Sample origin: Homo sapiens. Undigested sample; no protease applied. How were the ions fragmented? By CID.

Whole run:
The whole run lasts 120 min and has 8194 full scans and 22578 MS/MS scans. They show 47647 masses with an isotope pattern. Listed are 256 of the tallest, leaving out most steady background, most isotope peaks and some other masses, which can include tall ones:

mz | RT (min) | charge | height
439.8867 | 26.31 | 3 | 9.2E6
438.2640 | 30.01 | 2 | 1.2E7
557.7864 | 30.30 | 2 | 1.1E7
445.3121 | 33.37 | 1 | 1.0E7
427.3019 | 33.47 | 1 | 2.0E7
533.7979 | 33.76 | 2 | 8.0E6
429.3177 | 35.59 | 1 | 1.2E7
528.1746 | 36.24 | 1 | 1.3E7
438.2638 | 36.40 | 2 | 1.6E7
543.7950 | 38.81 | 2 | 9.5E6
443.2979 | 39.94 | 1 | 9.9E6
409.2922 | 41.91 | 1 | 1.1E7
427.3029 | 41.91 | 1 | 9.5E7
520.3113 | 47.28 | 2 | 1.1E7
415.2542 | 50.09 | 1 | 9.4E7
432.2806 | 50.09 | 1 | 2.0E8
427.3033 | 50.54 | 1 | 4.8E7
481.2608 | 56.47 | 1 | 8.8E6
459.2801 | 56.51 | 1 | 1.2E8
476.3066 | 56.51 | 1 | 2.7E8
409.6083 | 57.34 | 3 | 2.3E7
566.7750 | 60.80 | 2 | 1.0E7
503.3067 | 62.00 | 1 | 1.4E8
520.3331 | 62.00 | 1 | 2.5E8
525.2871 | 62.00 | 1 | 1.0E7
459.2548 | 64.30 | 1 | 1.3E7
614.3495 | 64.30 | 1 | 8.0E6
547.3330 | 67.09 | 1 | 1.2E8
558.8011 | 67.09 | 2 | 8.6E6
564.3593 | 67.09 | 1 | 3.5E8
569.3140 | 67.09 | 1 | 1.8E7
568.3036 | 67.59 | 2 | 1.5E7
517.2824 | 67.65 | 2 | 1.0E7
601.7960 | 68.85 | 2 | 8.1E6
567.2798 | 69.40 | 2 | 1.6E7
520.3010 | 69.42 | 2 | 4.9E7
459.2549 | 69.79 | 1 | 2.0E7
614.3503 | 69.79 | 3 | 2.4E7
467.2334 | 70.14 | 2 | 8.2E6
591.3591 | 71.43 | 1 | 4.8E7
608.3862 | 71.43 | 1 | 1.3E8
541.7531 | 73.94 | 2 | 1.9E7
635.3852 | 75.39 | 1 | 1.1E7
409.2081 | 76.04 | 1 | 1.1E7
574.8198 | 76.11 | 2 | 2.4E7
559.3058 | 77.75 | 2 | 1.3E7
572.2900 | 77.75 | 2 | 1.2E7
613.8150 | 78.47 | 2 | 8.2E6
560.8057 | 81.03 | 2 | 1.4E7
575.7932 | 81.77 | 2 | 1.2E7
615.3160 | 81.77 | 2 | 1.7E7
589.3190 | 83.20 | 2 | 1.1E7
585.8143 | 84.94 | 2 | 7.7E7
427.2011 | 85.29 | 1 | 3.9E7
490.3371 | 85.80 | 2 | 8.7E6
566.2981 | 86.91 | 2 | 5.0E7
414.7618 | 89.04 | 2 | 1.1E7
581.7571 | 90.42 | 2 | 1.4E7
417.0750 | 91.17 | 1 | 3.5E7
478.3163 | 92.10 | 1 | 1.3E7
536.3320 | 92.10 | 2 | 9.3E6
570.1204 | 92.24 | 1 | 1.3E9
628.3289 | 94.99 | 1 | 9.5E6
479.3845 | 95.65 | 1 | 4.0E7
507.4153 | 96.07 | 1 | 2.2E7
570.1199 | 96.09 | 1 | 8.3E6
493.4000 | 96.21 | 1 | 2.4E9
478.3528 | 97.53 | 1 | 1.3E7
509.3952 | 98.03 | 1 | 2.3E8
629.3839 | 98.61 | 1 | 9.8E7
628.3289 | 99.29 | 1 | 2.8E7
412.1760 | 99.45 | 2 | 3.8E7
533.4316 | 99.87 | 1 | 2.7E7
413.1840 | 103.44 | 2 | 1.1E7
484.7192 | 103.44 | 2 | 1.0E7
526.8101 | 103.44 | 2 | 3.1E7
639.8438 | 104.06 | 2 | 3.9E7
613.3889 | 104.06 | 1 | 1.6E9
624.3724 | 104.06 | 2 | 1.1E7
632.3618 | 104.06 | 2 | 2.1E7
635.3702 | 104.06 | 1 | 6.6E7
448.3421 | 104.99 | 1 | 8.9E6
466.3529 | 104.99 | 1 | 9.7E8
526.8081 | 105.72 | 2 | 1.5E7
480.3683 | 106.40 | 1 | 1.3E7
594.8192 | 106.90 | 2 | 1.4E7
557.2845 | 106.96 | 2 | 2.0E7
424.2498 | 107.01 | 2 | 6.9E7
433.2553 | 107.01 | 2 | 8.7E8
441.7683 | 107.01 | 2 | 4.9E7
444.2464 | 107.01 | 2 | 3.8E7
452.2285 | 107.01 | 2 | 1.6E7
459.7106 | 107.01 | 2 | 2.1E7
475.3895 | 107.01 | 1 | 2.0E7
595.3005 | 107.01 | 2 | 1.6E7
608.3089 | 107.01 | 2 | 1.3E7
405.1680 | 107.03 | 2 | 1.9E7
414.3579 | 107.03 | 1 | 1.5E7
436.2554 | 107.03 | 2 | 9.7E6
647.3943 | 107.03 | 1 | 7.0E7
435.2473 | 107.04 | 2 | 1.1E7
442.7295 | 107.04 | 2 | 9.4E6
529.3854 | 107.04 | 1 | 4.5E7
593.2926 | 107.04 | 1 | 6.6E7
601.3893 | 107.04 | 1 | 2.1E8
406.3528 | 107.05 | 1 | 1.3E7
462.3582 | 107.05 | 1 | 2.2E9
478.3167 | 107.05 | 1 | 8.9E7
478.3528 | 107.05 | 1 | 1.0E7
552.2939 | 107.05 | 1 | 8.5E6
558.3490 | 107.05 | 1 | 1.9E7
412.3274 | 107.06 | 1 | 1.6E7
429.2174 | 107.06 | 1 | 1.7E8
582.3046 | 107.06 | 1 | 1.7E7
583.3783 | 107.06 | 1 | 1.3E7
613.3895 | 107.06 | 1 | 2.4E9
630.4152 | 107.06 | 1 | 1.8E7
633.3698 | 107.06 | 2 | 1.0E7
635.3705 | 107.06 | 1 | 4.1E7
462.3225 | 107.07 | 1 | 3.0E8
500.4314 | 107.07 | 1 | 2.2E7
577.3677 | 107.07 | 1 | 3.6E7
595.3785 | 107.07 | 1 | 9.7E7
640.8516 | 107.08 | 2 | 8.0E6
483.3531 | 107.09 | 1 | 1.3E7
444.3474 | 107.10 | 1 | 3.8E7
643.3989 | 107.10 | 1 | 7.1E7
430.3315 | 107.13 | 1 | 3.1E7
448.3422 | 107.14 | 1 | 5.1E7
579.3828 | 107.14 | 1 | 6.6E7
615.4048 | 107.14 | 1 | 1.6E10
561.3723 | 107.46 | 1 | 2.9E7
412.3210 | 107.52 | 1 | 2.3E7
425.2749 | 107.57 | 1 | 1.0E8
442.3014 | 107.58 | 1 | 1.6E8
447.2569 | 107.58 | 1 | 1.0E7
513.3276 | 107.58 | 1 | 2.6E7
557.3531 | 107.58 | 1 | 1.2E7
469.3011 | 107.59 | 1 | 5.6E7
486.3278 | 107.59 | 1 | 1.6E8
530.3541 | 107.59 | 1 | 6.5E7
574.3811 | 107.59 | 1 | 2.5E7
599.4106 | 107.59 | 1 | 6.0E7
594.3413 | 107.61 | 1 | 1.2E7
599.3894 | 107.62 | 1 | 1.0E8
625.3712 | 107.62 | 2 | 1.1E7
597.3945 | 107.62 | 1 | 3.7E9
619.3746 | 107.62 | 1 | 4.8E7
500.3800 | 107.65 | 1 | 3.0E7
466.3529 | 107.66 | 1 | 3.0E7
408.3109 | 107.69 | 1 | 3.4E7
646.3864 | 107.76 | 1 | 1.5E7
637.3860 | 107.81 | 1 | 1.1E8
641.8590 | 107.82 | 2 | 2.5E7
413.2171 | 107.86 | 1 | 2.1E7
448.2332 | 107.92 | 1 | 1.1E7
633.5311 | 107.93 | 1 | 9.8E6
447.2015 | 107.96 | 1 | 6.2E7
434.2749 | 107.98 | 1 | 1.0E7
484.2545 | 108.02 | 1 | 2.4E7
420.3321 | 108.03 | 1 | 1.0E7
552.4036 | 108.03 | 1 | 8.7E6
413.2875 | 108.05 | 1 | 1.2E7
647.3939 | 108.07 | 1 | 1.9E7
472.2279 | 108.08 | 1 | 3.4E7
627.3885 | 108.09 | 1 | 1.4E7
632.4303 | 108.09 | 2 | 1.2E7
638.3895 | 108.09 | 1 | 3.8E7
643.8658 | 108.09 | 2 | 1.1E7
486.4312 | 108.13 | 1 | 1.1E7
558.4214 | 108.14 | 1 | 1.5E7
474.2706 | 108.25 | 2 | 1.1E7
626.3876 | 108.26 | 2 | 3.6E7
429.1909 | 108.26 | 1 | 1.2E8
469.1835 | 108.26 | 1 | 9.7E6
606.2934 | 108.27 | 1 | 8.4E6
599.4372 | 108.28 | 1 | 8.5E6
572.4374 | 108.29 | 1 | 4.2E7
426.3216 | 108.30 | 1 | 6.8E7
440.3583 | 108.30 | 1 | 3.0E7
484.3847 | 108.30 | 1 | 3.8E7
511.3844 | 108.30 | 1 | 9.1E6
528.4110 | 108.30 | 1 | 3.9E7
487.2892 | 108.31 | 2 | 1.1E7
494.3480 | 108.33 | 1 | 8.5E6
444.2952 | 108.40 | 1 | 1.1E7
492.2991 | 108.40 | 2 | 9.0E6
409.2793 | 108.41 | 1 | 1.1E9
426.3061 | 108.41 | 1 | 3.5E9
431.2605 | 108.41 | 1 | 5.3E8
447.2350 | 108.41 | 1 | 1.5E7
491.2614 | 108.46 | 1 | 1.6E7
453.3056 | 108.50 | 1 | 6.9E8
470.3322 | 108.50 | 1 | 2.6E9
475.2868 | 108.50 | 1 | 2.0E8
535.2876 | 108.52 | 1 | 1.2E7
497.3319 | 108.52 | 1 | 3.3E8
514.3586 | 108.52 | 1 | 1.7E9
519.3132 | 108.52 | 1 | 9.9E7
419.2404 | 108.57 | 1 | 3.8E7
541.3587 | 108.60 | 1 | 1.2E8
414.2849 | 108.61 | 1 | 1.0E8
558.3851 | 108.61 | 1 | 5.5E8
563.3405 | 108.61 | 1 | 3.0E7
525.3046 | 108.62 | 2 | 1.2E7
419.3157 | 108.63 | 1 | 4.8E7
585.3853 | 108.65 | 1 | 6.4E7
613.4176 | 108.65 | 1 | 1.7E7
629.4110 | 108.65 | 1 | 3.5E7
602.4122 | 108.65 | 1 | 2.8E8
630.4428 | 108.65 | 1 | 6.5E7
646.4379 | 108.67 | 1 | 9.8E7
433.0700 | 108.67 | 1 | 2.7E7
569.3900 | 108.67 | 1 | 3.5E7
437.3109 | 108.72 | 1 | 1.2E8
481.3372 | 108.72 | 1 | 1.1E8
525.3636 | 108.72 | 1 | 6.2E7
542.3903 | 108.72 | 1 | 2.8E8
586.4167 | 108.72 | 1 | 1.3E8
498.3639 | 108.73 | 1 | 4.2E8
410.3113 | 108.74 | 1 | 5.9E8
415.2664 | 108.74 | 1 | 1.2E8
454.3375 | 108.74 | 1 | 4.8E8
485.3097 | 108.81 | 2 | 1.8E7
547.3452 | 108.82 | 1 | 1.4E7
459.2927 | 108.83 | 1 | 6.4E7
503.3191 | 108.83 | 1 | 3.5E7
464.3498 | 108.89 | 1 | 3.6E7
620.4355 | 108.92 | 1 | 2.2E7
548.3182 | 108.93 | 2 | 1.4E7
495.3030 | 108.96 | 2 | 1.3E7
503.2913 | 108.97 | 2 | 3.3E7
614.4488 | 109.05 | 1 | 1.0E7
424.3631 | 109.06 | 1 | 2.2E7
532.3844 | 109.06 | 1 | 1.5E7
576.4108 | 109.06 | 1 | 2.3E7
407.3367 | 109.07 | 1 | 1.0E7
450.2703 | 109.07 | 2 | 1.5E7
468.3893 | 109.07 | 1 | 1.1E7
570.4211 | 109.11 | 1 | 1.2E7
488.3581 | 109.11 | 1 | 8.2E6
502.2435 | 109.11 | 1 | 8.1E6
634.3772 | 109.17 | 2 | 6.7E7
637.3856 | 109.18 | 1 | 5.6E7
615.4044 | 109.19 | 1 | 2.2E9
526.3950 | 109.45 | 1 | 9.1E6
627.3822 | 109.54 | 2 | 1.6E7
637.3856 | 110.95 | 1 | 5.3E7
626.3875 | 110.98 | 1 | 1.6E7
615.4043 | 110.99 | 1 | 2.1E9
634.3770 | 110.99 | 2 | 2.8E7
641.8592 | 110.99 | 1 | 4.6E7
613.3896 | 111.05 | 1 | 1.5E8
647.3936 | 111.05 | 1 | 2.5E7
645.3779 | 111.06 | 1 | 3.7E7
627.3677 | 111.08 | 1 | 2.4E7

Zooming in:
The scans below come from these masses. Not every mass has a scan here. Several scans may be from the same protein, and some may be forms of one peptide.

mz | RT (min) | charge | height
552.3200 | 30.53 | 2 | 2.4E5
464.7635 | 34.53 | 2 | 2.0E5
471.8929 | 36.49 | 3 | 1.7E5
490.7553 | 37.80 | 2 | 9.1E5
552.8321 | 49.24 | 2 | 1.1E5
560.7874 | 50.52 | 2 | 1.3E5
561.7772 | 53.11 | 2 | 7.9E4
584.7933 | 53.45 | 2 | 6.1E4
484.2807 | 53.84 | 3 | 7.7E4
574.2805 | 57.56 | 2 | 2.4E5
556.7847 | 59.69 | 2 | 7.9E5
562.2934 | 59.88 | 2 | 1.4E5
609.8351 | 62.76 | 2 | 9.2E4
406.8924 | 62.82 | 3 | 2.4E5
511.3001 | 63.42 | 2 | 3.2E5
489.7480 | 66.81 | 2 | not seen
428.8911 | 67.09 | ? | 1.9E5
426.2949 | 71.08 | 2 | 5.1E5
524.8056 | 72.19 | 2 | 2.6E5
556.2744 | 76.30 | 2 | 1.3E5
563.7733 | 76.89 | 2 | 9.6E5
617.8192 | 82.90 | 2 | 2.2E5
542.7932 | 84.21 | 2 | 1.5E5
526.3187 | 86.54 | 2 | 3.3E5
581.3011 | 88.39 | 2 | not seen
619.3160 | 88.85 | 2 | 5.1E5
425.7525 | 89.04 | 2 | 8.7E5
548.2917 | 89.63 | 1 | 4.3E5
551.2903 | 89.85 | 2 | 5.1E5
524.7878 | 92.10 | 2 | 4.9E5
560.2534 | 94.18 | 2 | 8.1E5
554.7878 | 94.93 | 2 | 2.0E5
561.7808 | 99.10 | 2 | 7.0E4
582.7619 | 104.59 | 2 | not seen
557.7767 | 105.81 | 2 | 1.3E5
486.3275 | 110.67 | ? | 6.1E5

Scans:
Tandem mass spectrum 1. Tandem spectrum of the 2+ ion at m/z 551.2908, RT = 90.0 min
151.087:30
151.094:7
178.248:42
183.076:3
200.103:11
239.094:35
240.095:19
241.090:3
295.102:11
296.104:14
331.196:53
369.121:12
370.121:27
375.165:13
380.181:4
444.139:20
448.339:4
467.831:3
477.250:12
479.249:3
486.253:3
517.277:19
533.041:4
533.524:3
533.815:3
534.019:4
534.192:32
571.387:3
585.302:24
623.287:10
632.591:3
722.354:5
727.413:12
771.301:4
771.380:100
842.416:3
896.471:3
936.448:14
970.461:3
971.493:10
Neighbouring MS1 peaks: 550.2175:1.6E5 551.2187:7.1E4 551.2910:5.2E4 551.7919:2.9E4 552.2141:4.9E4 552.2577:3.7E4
Best candidate: PYNPLWAQL
Match confidence: confident
Assigned peaks:
331.196  y3+
517.277  y4+
727.413  y6+
375.165  b3+
585.302  b5+
771.380  b6+
842.416  b7+
Apparently also in the isolation window: AYQLM(+15.99)VDVF, charge 2, m/z 551.27; its peaks: y3+ 380.181, y4+ 479.249, b5+ 623.287, b6+ 722.354, b8+ 936.448

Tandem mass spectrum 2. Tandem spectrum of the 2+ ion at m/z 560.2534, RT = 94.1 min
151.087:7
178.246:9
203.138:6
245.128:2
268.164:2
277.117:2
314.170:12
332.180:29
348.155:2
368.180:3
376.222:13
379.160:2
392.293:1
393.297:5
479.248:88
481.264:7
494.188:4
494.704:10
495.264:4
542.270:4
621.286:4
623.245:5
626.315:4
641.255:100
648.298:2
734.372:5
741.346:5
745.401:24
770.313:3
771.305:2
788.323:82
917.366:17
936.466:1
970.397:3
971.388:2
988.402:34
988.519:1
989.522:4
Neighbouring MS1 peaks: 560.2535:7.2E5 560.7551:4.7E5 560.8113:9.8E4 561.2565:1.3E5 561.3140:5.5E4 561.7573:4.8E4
Best candidate: SYQDFFEAI
Match confidence: confident
Assigned peaks:
203.138  y2+
332.180  y3+
479.248  y4+
626.315  y5+
741.346  y6+
379.160  b3+
494.188  b4+
641.255  b5+
788.323  b6+
917.366  b7+
988.402  b8+
314.170  y3-H2O+
623.245  b5-H2O+
770.313  b6-H2O+
970.397  b8-H2O+
277.117  int. FE
348.155  int. FEA

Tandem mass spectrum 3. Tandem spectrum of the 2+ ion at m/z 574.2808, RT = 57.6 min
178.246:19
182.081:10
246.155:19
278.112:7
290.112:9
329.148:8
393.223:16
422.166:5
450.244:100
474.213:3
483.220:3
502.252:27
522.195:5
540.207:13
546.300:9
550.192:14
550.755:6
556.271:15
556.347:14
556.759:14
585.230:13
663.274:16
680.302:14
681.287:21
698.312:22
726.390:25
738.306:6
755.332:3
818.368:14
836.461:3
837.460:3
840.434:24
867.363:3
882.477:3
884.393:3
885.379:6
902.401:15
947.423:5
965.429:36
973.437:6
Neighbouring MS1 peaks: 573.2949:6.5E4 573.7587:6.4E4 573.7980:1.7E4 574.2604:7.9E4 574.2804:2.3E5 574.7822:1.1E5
Best candidate: GSYNYLGFAR
Match confidence: confident
Assigned peaks:
246.155  y2+
393.223  y3+
450.244  y4+
726.390  y6+
840.434  y7+
502.252  y8++
422.166  b4+
585.230  b5+
698.312  b6+
755.332  b7+
902.401  b8+
973.437  b9+
546.300  y5-NH3+
290.112  b3-H2O+
680.302  b6-H2O+
681.287  b6-NH3+
738.306  b7-NH3+
884.393  b8-H2O+
885.379  b8-NH3+
278.112  int. YN

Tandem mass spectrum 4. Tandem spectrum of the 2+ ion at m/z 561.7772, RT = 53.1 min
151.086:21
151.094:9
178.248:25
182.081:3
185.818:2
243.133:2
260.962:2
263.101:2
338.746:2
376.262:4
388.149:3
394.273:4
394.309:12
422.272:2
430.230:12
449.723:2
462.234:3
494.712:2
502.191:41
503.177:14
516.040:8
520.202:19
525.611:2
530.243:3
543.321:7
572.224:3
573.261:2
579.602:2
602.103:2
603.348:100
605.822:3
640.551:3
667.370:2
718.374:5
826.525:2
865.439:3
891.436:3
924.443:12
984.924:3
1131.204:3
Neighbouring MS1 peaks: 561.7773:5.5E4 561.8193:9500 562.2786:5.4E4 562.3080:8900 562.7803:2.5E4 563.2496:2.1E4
Best candidate: QEFDPPKVY
Match confidence: confident
Assigned peaks:
182.081  y1+
603.348  y5+
718.374  y6+
865.439  y7+
520.202  b4+
388.149  b3-NH3+
502.191  b4-H2O+
503.177  b4-NH3+
924.443  b8-NH3+
462.234  b8-H2O++
263.101  int. FD
422.272  int. PPKV

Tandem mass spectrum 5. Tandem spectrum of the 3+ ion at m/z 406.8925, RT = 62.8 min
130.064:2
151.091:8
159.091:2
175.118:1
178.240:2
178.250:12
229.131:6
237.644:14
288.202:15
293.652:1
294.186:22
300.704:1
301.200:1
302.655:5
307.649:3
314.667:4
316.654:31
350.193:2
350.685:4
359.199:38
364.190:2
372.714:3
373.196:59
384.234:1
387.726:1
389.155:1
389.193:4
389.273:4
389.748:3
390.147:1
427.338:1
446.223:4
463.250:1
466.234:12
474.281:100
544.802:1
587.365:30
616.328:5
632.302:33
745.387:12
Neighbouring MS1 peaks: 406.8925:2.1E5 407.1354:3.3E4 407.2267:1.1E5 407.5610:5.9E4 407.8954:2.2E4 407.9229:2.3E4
Best candidate: KTDTWLWLR
Match confidence: confident
Assigned peaks:
175.118  y1+
288.202  y2+
474.281  y3+
237.644  y3++
587.365  y4+
294.186  y4++
446.223  b4+
632.302  b5+
316.654  b5++
745.387  b6+
373.196  b6++
466.234  b7++
229.131  y3-NH3++
307.649  b5-H2O++
364.190  b6-H2O++
159.091  imm(W)

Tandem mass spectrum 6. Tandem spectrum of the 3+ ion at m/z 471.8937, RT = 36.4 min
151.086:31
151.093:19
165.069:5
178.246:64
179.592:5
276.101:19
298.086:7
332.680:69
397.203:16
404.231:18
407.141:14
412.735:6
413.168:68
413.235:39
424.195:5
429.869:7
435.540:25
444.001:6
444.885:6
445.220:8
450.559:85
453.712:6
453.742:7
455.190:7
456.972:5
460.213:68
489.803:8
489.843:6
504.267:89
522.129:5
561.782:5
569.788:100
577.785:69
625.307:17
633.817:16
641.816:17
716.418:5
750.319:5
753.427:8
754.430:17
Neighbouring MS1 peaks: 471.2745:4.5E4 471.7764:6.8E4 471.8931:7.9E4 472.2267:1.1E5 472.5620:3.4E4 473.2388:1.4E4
Best candidate: unidentified

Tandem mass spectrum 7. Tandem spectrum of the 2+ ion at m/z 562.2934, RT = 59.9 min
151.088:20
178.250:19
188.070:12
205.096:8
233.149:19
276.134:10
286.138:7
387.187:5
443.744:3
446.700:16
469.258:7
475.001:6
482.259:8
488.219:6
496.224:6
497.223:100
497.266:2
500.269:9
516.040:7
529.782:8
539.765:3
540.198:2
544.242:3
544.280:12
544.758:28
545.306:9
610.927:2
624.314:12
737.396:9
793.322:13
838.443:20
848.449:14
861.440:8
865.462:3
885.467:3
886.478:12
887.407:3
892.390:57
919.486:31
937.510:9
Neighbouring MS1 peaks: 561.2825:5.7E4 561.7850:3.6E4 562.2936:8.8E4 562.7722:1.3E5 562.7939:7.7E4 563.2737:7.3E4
Best candidate: GEVTIKGYAW
Match confidence: confident
Assigned peaks:
205.096  y1+
276.134  y2+
624.314  y5+
737.396  y6+
838.443  y7+
937.510  y8+
469.258  y8++
286.138  b3+
387.187  b4+
500.269  b5+
848.449  b8+
919.486  b9+
482.259  b5-H2O+

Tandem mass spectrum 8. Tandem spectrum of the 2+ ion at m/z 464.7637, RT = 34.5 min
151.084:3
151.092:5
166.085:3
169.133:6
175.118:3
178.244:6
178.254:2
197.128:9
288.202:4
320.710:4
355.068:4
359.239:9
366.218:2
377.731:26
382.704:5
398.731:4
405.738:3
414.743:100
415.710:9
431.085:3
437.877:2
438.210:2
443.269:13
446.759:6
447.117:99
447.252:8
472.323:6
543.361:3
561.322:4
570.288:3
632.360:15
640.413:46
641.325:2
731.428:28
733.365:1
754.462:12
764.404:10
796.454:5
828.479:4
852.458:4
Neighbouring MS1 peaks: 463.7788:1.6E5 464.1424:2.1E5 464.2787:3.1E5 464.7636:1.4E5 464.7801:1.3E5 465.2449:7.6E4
Best candidate: SSNPALALR
Match confidence: confident
Assigned peaks:
175.118  y1+
288.202  y2+
359.239  y3+
472.323  y4+
543.361  y5+
640.413  y6+
320.710  y6++
754.462  y7+
377.731  y7++
570.288  b6+
641.325  b7+

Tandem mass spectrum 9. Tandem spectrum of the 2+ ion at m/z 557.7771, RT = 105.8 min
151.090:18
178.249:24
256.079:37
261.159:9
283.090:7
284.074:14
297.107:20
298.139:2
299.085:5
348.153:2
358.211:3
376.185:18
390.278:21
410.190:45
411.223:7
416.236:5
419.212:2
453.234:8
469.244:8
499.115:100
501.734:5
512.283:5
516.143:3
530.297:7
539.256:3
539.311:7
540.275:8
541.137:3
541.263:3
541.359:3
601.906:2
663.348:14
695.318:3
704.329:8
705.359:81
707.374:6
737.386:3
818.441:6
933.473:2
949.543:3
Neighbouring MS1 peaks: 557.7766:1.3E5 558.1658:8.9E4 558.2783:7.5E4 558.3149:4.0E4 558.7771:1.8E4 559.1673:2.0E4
Best candidate: AEPLFFLDY
Match confidence: confident
Assigned peaks:
297.107  y2+
410.190  y3+
704.329  y5+
298.139  b3+
411.223  b4+
705.359  b6+
818.441  b7+
933.473  b8+
540.275  b5-H2O+
358.211  int. PLF
376.185  int. FLD

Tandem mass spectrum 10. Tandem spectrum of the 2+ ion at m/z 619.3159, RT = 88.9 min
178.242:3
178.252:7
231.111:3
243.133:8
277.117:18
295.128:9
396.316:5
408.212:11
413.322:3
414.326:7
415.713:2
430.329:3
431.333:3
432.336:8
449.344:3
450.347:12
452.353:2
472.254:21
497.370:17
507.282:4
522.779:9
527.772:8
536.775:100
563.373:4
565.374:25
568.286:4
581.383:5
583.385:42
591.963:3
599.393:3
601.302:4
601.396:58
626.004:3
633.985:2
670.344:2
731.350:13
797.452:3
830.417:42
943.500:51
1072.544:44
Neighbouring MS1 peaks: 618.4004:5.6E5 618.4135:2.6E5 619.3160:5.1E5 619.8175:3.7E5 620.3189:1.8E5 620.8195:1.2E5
Best candidate: RYTFYVLEF
Match confidence: confident
Assigned peaks:
295.128  y2+
408.212  y3+
507.282  y4+
670.344  y5+
568.286  b4+
731.350  b5+
830.417  b6+
415.713  b6++
943.500  b7+
472.254  b7++
1072.544  b8+
536.775  b8++
277.117  y2-H2O+
527.772  b8-H2O++
243.133  int. LE

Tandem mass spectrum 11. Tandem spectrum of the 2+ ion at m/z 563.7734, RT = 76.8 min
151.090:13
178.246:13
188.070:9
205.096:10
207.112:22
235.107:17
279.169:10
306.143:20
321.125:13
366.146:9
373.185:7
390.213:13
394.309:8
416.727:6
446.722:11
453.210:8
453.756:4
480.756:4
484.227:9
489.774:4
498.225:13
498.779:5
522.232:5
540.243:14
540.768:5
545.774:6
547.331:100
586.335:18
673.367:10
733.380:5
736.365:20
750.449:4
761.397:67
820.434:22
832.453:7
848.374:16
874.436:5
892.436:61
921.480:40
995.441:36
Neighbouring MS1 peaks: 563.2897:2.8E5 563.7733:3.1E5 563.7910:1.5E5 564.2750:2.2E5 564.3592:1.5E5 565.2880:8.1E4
Best candidate: AYMPHTFFI
Match confidence: confident
Assigned peaks:
279.169  y2+
761.397  y6+
892.436  y7+
446.722  y7++
235.107  b2+
366.146  b3+
848.374  b7+
995.441  b8+
498.225  b8++
207.112  a2+
Apparently also in the isolation window: KFNPVSFTW, charge 2, m/z 563.29; its peaks: y1+ 205.096, y2+ 306.143, b3+ 390.213, y3+ 453.210, y4+ 540.243, b5+ 586.335, b6+ 673.367, y6+ 736.365, b7+ 820.434, b8+ 921.480

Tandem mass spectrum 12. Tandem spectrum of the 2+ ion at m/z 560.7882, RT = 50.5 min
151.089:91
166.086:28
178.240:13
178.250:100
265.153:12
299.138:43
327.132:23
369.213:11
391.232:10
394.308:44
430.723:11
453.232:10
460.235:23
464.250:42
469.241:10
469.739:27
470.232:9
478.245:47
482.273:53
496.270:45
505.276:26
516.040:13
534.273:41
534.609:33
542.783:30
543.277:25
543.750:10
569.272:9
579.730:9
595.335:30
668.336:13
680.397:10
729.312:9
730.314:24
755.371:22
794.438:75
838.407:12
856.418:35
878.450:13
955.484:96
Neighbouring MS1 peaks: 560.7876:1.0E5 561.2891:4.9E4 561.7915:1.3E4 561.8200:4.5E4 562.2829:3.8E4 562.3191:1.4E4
Best candidate: YYNKVSTVF
Match confidence: confident
Assigned peaks:
166.086  y1+
265.153  y2+
453.232  y4+
680.397  y6+
794.438  y7+
327.132  b2+
569.272  b4+
668.336  b5+
755.371  b6+
856.418  b7+
955.484  b8+
478.245  b8++
838.407  b7-H2O+
469.241  b8-H2O++
299.138  a2+
505.276  int. YNKV

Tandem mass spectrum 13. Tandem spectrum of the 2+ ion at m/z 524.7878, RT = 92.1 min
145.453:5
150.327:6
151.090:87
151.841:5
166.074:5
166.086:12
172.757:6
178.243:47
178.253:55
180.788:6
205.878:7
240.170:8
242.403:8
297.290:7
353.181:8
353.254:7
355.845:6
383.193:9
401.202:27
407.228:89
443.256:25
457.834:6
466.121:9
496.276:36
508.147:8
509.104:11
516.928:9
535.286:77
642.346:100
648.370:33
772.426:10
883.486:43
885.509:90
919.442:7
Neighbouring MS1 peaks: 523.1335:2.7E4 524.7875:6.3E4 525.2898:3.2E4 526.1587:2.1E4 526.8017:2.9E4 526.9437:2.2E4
Best candidate: SEALLQLQF
Match confidence: confident
Assigned peaks:
166.086  y1+
407.228  y3+
535.286  y4+
648.370  y5+
401.202  b4+
642.346  b6+
883.486  b8+
383.193  b4-H2O+
496.276  b5-H2O+

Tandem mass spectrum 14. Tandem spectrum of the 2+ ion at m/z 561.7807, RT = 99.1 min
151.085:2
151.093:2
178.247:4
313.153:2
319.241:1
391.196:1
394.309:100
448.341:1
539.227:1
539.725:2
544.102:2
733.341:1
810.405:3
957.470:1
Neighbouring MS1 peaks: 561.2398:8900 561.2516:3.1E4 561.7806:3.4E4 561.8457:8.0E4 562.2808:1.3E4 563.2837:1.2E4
Best candidate: VYSTM(+15.99)LVFF
Match confidence: fairly confident
Assigned peaks:
313.153  y2+
810.405  b7+
957.470  b8+

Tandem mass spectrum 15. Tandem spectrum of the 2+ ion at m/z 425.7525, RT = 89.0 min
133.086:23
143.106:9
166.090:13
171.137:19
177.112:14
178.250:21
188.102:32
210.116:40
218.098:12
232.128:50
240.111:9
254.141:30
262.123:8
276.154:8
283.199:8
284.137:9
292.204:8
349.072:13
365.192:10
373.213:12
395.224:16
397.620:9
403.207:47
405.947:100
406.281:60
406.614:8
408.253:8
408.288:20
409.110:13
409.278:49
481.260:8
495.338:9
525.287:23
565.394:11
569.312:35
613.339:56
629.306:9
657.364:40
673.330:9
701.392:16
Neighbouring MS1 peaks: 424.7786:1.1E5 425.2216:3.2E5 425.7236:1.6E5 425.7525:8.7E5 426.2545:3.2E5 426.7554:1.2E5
Best candidate: no peptide assigned

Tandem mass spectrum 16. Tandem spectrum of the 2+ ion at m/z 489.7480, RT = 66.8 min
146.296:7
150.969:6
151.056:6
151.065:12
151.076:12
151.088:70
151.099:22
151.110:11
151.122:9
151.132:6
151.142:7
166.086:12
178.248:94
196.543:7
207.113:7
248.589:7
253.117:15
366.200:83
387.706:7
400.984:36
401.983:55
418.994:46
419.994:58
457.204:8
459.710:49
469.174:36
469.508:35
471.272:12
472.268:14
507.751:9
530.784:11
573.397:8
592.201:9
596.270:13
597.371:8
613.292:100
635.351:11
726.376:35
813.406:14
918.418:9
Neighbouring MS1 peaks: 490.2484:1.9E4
Best candidate: VENNGVLSF
Match confidence: confident
Assigned peaks:
166.086  y1+
253.117  y2+
366.200  y3+
457.204  b4+
613.292  b6+
726.376  b7+
813.406  b8+
596.270  b6-NH3+

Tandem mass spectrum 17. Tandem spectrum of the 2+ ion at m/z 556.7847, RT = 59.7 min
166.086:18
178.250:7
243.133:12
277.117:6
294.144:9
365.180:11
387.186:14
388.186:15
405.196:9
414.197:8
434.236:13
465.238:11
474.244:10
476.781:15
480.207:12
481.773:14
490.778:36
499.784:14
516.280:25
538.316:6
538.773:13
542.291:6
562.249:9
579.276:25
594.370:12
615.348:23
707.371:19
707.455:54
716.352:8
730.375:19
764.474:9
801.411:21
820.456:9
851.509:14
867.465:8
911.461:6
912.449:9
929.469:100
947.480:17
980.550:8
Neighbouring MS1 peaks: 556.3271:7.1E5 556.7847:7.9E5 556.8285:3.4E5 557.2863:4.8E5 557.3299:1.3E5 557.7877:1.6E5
Best candidate: EYLKVDAQF
Match confidence: confident
Assigned peaks:
166.086  y1+
294.144  y2+
365.180  y3+
480.207  y4+
579.276  y5+
707.371  y6+
820.456  y7+
947.480  b8+
474.244  b8++
277.117  y2-NH3+
562.249  y5-NH3+
388.186  b3-H2O+
516.280  b4-H2O+
615.348  b5-H2O+
730.375  b6-H2O+
801.411  b7-H2O+
929.469  b8-H2O+
465.238  b8-H2O++
414.197  int. VDAQ
Apparently also in the isolation window: IPRNLIGSEL, charge 2, m/z 556.33; its peaks: y4+ 405.196, b5+ 594.370, b6+ 707.455, b7+ 764.474, b8+ 851.509, b9+ 980.550

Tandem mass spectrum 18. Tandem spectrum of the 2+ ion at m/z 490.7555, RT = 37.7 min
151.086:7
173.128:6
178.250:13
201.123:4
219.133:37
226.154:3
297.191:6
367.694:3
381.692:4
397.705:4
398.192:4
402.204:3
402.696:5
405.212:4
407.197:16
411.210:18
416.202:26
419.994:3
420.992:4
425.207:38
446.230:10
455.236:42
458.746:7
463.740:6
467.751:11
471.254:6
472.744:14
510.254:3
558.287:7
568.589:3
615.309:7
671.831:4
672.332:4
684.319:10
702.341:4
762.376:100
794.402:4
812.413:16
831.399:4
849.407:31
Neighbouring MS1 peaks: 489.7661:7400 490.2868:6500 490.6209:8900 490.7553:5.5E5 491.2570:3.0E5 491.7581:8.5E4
Best candidate: APDAAPAPASI
Match confidence: fairly confident
Assigned peaks:
219.133  y2+
812.413  y9+
762.376  b9+
849.407  b10+
201.123  y2-H2O+
794.402  y9-H2O+
151.086  b2-H2O+
831.399  b10-H2O+

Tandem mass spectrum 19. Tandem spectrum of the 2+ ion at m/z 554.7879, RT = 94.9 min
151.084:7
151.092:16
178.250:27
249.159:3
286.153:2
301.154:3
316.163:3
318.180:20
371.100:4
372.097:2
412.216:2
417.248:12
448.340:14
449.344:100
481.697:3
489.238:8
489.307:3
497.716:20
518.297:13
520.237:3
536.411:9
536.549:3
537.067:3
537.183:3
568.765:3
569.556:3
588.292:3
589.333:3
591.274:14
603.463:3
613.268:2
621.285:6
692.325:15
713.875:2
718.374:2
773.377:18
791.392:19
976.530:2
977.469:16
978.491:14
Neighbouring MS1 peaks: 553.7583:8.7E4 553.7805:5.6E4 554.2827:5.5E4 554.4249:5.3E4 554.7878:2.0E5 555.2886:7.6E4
Best candidate: NYLEATVWI
Match confidence: confident
Assigned peaks:
318.180  y2+
417.248  y3+
518.297  y4+
589.333  y5+
718.374  y6+
520.237  b4+
591.274  b5+
692.325  b6+
791.392  b7+
977.469  b8+
773.377  b7-H2O+

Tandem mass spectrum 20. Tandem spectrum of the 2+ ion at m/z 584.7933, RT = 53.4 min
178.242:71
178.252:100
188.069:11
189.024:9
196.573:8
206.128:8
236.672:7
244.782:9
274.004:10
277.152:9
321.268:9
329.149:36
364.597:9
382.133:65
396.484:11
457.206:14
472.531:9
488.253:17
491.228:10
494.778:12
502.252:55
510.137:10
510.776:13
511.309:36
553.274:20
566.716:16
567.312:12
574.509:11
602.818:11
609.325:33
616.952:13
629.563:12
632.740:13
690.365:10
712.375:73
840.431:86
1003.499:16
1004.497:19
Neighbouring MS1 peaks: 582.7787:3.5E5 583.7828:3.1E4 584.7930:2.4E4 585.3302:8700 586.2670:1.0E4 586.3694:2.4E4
Best candidate: LYQHAVQYF
Match confidence: confident
Assigned peaks:
329.149  y2+
457.206  y3+
277.152  b2+
712.375  b6+
840.431  b7+
1003.499  b8+
502.252  b8++
1004.497  b8+ 13C

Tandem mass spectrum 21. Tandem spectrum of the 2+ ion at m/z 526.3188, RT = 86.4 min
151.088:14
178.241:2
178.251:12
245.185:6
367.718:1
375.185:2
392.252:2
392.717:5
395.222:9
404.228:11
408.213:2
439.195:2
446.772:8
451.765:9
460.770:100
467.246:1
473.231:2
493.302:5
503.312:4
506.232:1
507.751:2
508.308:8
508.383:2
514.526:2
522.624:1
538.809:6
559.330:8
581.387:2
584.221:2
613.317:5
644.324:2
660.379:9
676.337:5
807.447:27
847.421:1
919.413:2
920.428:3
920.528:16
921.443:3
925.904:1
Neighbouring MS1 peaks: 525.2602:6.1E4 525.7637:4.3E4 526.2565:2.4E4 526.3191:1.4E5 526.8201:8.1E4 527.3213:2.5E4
Best candidate: RFLAATFLL
Match confidence: confident
Assigned peaks:
245.185  y2+
392.252  y3+
493.302  y4+
559.330  b5+
660.379  b6+
807.447  b7+
404.228  b7++
920.528  b8+
460.770  b8++
395.222  b7-H2O++
451.765  b8-H2O++

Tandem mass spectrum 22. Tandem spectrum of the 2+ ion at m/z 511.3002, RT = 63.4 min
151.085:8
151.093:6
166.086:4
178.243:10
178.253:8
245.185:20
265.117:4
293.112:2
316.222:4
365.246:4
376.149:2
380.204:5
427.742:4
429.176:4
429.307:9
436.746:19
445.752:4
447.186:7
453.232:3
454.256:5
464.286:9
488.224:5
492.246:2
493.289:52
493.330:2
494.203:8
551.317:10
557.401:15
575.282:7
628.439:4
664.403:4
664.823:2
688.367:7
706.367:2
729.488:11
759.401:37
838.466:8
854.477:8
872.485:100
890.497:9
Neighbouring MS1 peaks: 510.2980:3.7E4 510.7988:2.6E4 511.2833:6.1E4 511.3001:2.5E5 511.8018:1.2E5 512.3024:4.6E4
Best candidate: EYTAKIALL
Match confidence: confident
Assigned peaks:
245.185  y2+
316.222  y3+
429.307  y4+
557.401  y5+
628.439  y6+
729.488  y7+
365.246  y7++
293.112  b2+
890.497  b8+
445.752  b8++
376.149  b3-H2O+
447.186  b4-H2O+
575.282  b5-H2O+
688.367  b6-H2O+
759.401  b7-H2O+
380.204  b7-H2O++
872.485  b8-H2O+
436.746  b8-H2O++
265.117  a2+

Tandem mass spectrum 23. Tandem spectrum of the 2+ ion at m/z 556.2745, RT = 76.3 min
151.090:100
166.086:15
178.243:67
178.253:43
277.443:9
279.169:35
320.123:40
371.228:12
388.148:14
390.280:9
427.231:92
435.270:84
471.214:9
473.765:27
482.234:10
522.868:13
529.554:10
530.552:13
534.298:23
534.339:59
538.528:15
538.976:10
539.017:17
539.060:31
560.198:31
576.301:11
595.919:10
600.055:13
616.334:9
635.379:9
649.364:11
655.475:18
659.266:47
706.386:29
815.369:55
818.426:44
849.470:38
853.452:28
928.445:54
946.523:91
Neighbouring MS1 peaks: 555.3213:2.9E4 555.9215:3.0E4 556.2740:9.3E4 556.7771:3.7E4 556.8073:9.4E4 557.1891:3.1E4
Best candidate: EEFGDVRLF
Match confidence: confident
Assigned peaks:
166.086  y1+
279.169  y2+
435.270  y3+
534.339  y4+
649.364  y5+
706.386  y6+
853.452  y7+
427.231  y7++
388.148  b3-H2O+
560.198  b5-H2O+
659.266  b6-H2O+
815.369  b7-H2O+
928.445  b8-H2O+
320.123  int. FGD
Apparently also in the isolation window: VYDVVELKF, charge 2, m/z 556.31; its peaks: b5+ 576.301, b7+ 818.426, y7+ 849.470, b8+ 946.523

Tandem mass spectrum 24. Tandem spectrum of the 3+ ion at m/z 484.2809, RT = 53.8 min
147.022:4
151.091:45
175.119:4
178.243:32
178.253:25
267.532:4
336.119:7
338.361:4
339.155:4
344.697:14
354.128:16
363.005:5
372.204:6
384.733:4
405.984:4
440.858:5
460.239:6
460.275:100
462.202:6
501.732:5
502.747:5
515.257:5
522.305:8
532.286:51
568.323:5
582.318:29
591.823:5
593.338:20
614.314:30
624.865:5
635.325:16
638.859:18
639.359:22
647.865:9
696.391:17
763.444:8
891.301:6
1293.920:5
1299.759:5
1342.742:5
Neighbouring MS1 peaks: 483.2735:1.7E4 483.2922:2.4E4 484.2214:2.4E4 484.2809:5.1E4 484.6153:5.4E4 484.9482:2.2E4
Best candidate: RIFDRAVAAYLR
Match confidence: confident
Assigned peaks:
175.119  y1+
522.305  y4+
593.338  y5+
763.444  y7+
460.275  y8++
647.865  y11++
532.286  b4+
344.697  b5++
582.318  b10++
638.859  b11++
515.257  b4-NH3+
639.359  b11++ 13C

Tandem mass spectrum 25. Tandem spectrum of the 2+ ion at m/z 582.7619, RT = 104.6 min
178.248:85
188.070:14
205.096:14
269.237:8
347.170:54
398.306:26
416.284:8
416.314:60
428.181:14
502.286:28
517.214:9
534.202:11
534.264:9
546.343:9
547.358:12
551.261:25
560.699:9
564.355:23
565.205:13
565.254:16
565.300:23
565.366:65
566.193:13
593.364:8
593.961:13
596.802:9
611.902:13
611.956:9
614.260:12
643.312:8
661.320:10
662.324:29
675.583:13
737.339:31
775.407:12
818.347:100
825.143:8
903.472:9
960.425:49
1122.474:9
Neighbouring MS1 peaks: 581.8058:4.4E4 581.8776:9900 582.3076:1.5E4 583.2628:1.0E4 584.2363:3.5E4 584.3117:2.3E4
Best candidate: TYYWGFAAW
Match confidence: confident
Assigned peaks:
205.096  y1+
347.170  y3+
551.261  y5+
737.339  y6+
428.181  b3+
614.260  b4+
818.347  b6+
960.425  b8+

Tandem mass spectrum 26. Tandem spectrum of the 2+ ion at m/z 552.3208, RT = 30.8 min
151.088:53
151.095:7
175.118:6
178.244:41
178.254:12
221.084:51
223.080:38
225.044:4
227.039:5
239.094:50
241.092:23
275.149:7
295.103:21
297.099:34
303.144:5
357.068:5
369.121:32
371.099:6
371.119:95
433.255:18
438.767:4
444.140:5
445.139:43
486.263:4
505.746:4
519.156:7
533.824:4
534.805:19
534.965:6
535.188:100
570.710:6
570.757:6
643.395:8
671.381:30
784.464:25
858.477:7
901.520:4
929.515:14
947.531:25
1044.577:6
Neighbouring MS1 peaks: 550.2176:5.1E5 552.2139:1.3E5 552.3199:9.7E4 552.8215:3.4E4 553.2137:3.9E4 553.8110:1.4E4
Best candidate: RYLPLSQAR
Match confidence: confident
Assigned peaks:
175.118  y1+
671.381  y6+
784.464  y7+
947.531  y8+
433.255  b3+
643.395  b5+
858.477  b7+
929.515  b8+
303.144  b2-NH3+
901.520  a8+

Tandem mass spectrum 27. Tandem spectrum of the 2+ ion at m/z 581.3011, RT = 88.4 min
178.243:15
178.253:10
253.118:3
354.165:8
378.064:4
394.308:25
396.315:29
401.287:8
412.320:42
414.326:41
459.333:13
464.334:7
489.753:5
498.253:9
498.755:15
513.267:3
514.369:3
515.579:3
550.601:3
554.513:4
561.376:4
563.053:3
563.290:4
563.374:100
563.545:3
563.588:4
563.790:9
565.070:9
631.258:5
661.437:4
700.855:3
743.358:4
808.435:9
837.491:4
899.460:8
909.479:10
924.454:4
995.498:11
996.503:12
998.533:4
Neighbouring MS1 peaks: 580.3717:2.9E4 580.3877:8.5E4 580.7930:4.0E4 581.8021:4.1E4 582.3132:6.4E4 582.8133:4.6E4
Best candidate: no confident match

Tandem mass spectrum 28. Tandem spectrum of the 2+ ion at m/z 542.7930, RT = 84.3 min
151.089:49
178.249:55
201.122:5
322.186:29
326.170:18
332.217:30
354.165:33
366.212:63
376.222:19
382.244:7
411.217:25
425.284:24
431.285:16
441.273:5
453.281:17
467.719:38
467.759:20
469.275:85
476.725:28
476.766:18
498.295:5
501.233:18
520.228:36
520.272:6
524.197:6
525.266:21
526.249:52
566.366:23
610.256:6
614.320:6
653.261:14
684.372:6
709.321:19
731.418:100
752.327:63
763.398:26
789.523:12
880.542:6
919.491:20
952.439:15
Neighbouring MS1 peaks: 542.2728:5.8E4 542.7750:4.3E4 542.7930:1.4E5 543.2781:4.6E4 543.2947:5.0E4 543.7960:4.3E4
Best candidate: (-17.03)-QEIPVNVRF
Match confidence: fairly confident
Assigned peaks:
322.186  y2+
731.418  y6+
366.212  y6++
354.165  b3+
763.398  b7+
919.491  b8+
326.170  a3+

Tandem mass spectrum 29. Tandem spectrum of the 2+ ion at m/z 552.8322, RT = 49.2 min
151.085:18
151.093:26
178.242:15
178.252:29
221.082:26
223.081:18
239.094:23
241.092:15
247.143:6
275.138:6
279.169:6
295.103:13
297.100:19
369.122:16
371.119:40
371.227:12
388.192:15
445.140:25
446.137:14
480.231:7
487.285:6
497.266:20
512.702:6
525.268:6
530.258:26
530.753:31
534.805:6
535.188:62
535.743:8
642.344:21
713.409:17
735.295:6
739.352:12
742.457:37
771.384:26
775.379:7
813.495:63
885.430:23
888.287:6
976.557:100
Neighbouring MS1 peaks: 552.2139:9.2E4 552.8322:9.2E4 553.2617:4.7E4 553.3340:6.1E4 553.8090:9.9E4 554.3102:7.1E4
Best candidate: KYAPRPIFI
Match confidence: confident
Assigned peaks:
279.169  y2+
742.457  y6+
813.495  y7+
976.557  y8+
713.409  b6+
487.285  b8++
275.138  b2-NH3+

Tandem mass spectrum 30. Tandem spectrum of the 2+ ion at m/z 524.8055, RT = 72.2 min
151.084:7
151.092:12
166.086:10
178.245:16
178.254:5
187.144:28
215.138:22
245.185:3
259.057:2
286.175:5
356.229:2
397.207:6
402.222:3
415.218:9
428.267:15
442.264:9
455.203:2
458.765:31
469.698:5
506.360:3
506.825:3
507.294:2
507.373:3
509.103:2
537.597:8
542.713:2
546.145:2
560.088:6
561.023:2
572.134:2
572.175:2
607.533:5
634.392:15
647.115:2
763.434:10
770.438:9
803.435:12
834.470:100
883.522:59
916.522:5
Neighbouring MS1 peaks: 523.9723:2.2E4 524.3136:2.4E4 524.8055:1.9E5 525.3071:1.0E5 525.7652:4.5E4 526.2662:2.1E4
Best candidate: TIAEIKNLF
Match confidence: confident
Assigned peaks:
166.086  y1+
634.392  y5+
763.434  y6+
834.470  y7+
215.138  b2+
286.175  b3+
415.218  b4+
770.438  b7+
883.522  b8+
442.264  b8++
397.207  b4-H2O+
187.144  a2+
356.229  int. IKN

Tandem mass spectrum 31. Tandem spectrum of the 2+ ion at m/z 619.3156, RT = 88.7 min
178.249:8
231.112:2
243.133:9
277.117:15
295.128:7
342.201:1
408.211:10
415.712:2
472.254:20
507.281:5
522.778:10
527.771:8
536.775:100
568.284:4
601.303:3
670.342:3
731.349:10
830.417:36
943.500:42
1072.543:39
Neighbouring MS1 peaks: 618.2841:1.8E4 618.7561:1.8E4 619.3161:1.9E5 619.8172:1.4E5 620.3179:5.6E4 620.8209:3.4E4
The same precursor as scan 10 and at about the same time. The peaks in common include scan 10's b7+, b7++, b8+, b8++, y2+, y3+, y4+ and y5+.
Best candidate: RYTFYVLEF
Match confidence: confident
Assigned peaks:
295.128  y2+
408.211  y3+
507.281  y4+
670.342  y5+
568.284  b4+
731.349  b5+
830.417  b6+
415.712  b6++
943.500  b7+
472.254  b7++
1072.543  b8+
536.775  b8++
277.117  y2-H2O+
527.771  b8-H2O++
243.133  int. LE
342.201  int. VLE

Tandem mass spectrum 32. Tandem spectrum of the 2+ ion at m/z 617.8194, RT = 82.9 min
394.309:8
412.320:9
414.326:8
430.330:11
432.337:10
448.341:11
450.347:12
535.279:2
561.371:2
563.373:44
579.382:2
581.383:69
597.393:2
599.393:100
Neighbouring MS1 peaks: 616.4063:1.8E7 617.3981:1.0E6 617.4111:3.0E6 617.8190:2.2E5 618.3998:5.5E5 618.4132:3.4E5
Best candidate: EELEELVARF
Match confidence: tentative
Assigned peaks:
535.279  b9++

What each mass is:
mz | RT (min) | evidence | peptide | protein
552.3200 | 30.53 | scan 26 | RYLPLSQAR | MTR
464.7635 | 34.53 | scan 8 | SSNPALALR | SZT2
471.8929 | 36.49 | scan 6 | unknown | -
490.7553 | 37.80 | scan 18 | APDAAPAPASI | ANKZF1
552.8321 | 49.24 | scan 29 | KYAPRPIFI | MTR
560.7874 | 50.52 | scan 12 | YYNKVSTVF | EIF3A
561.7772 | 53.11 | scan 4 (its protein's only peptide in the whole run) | QEFDPPKVY | DNMT3A (rests on one peptide)
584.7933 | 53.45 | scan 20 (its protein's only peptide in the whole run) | LYQHAVQYF | VPS4B (rests on one peptide)
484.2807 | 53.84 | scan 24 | RIFDRAVAAYLR | OGT
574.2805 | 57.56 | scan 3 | GSYNYLGFAR | SPTLC2
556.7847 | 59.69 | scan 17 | EYLKVDAQF | YARS1
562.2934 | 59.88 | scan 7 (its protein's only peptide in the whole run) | GEVTIKGYAW | SUOX (rests on one peptide)
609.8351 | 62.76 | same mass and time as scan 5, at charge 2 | KTDTWLWLR | INTS10
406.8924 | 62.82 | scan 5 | KTDTWLWLR | INTS10
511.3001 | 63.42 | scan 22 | EYTAKIALL | EZR
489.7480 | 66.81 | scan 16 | VENNGVLSF | YARS1
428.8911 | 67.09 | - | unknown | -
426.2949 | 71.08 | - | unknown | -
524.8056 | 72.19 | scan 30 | TIAEIKNLF | TECR
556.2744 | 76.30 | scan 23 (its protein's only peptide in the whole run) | EEFGDVRLF | NHLRC4 (rests on one peptide)
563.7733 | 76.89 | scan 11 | AYMPHTFFI | OGT
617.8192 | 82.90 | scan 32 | EELEELVARF (uncertain) | SPTLC2, if the peptide is right
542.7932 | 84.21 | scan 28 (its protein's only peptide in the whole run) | (-17.03)-QEIPVNVRF | CNDP2 (rests on one peptide)
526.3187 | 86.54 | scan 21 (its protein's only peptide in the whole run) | RFLAATFLL | NPC2 (rests on one peptide)
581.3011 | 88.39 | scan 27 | unknown | -
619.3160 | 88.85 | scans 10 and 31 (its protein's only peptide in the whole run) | RYTFYVLEF | PIGK (rests on one peptide)
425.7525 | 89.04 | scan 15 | unknown | -
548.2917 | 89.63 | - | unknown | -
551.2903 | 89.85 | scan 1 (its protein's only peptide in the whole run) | PYNPLWAQL | FNIP1 (or a close relative) (rests on one peptide)
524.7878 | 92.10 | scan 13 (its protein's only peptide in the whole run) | SEALLQLQF | RELA (rests on one peptide)
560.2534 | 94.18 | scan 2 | SYQDFFEAI | ATF6
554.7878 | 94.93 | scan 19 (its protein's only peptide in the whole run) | NYLEATVWI | DIS3 (rests on one peptide)
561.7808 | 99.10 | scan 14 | VYSTM(+15.99)LVFF | INTS10
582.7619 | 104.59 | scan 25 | TYYWGFAAW | TECR
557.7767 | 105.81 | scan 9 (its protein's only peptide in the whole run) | AEPLFFLDY | GART (rests on one peptide)
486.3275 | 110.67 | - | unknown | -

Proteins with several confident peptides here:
- Scans 5 and 14: 2 peptides of Integrator complex subunit 10 (INTS10, Q9NVR2). These scans cover residues 311-319 and 441-449 of its 710 residues.
- Scans 11 and 24: 2 peptides of UDP-N-acetylglucosamine--peptide N-acetylglucosaminyltransferase 110 kDa subunit (OGT, O15294). These scans cover residues 239-250 and 697-705 of its 1046 residues.
- Scans 16 and 17: 2 peptides of Tyrosine--tRNA ligase, cytoplasmic (YARS1, P54577). These scans cover residues 175-183 and 255-263 of its 528 residues.
- Scans 25 and 30: 2 peptides of Very-long-chain enoyl-CoA reductase (TECR, Q9NZ01). These scans cover residues 28-36 and 166-174 of its 308 residues.
- Scans 26 and 29: 2 peptides of Methionine synthase (MTR, Q99707). These scans cover residues 216-224 and 928-936 of its 1265 residues.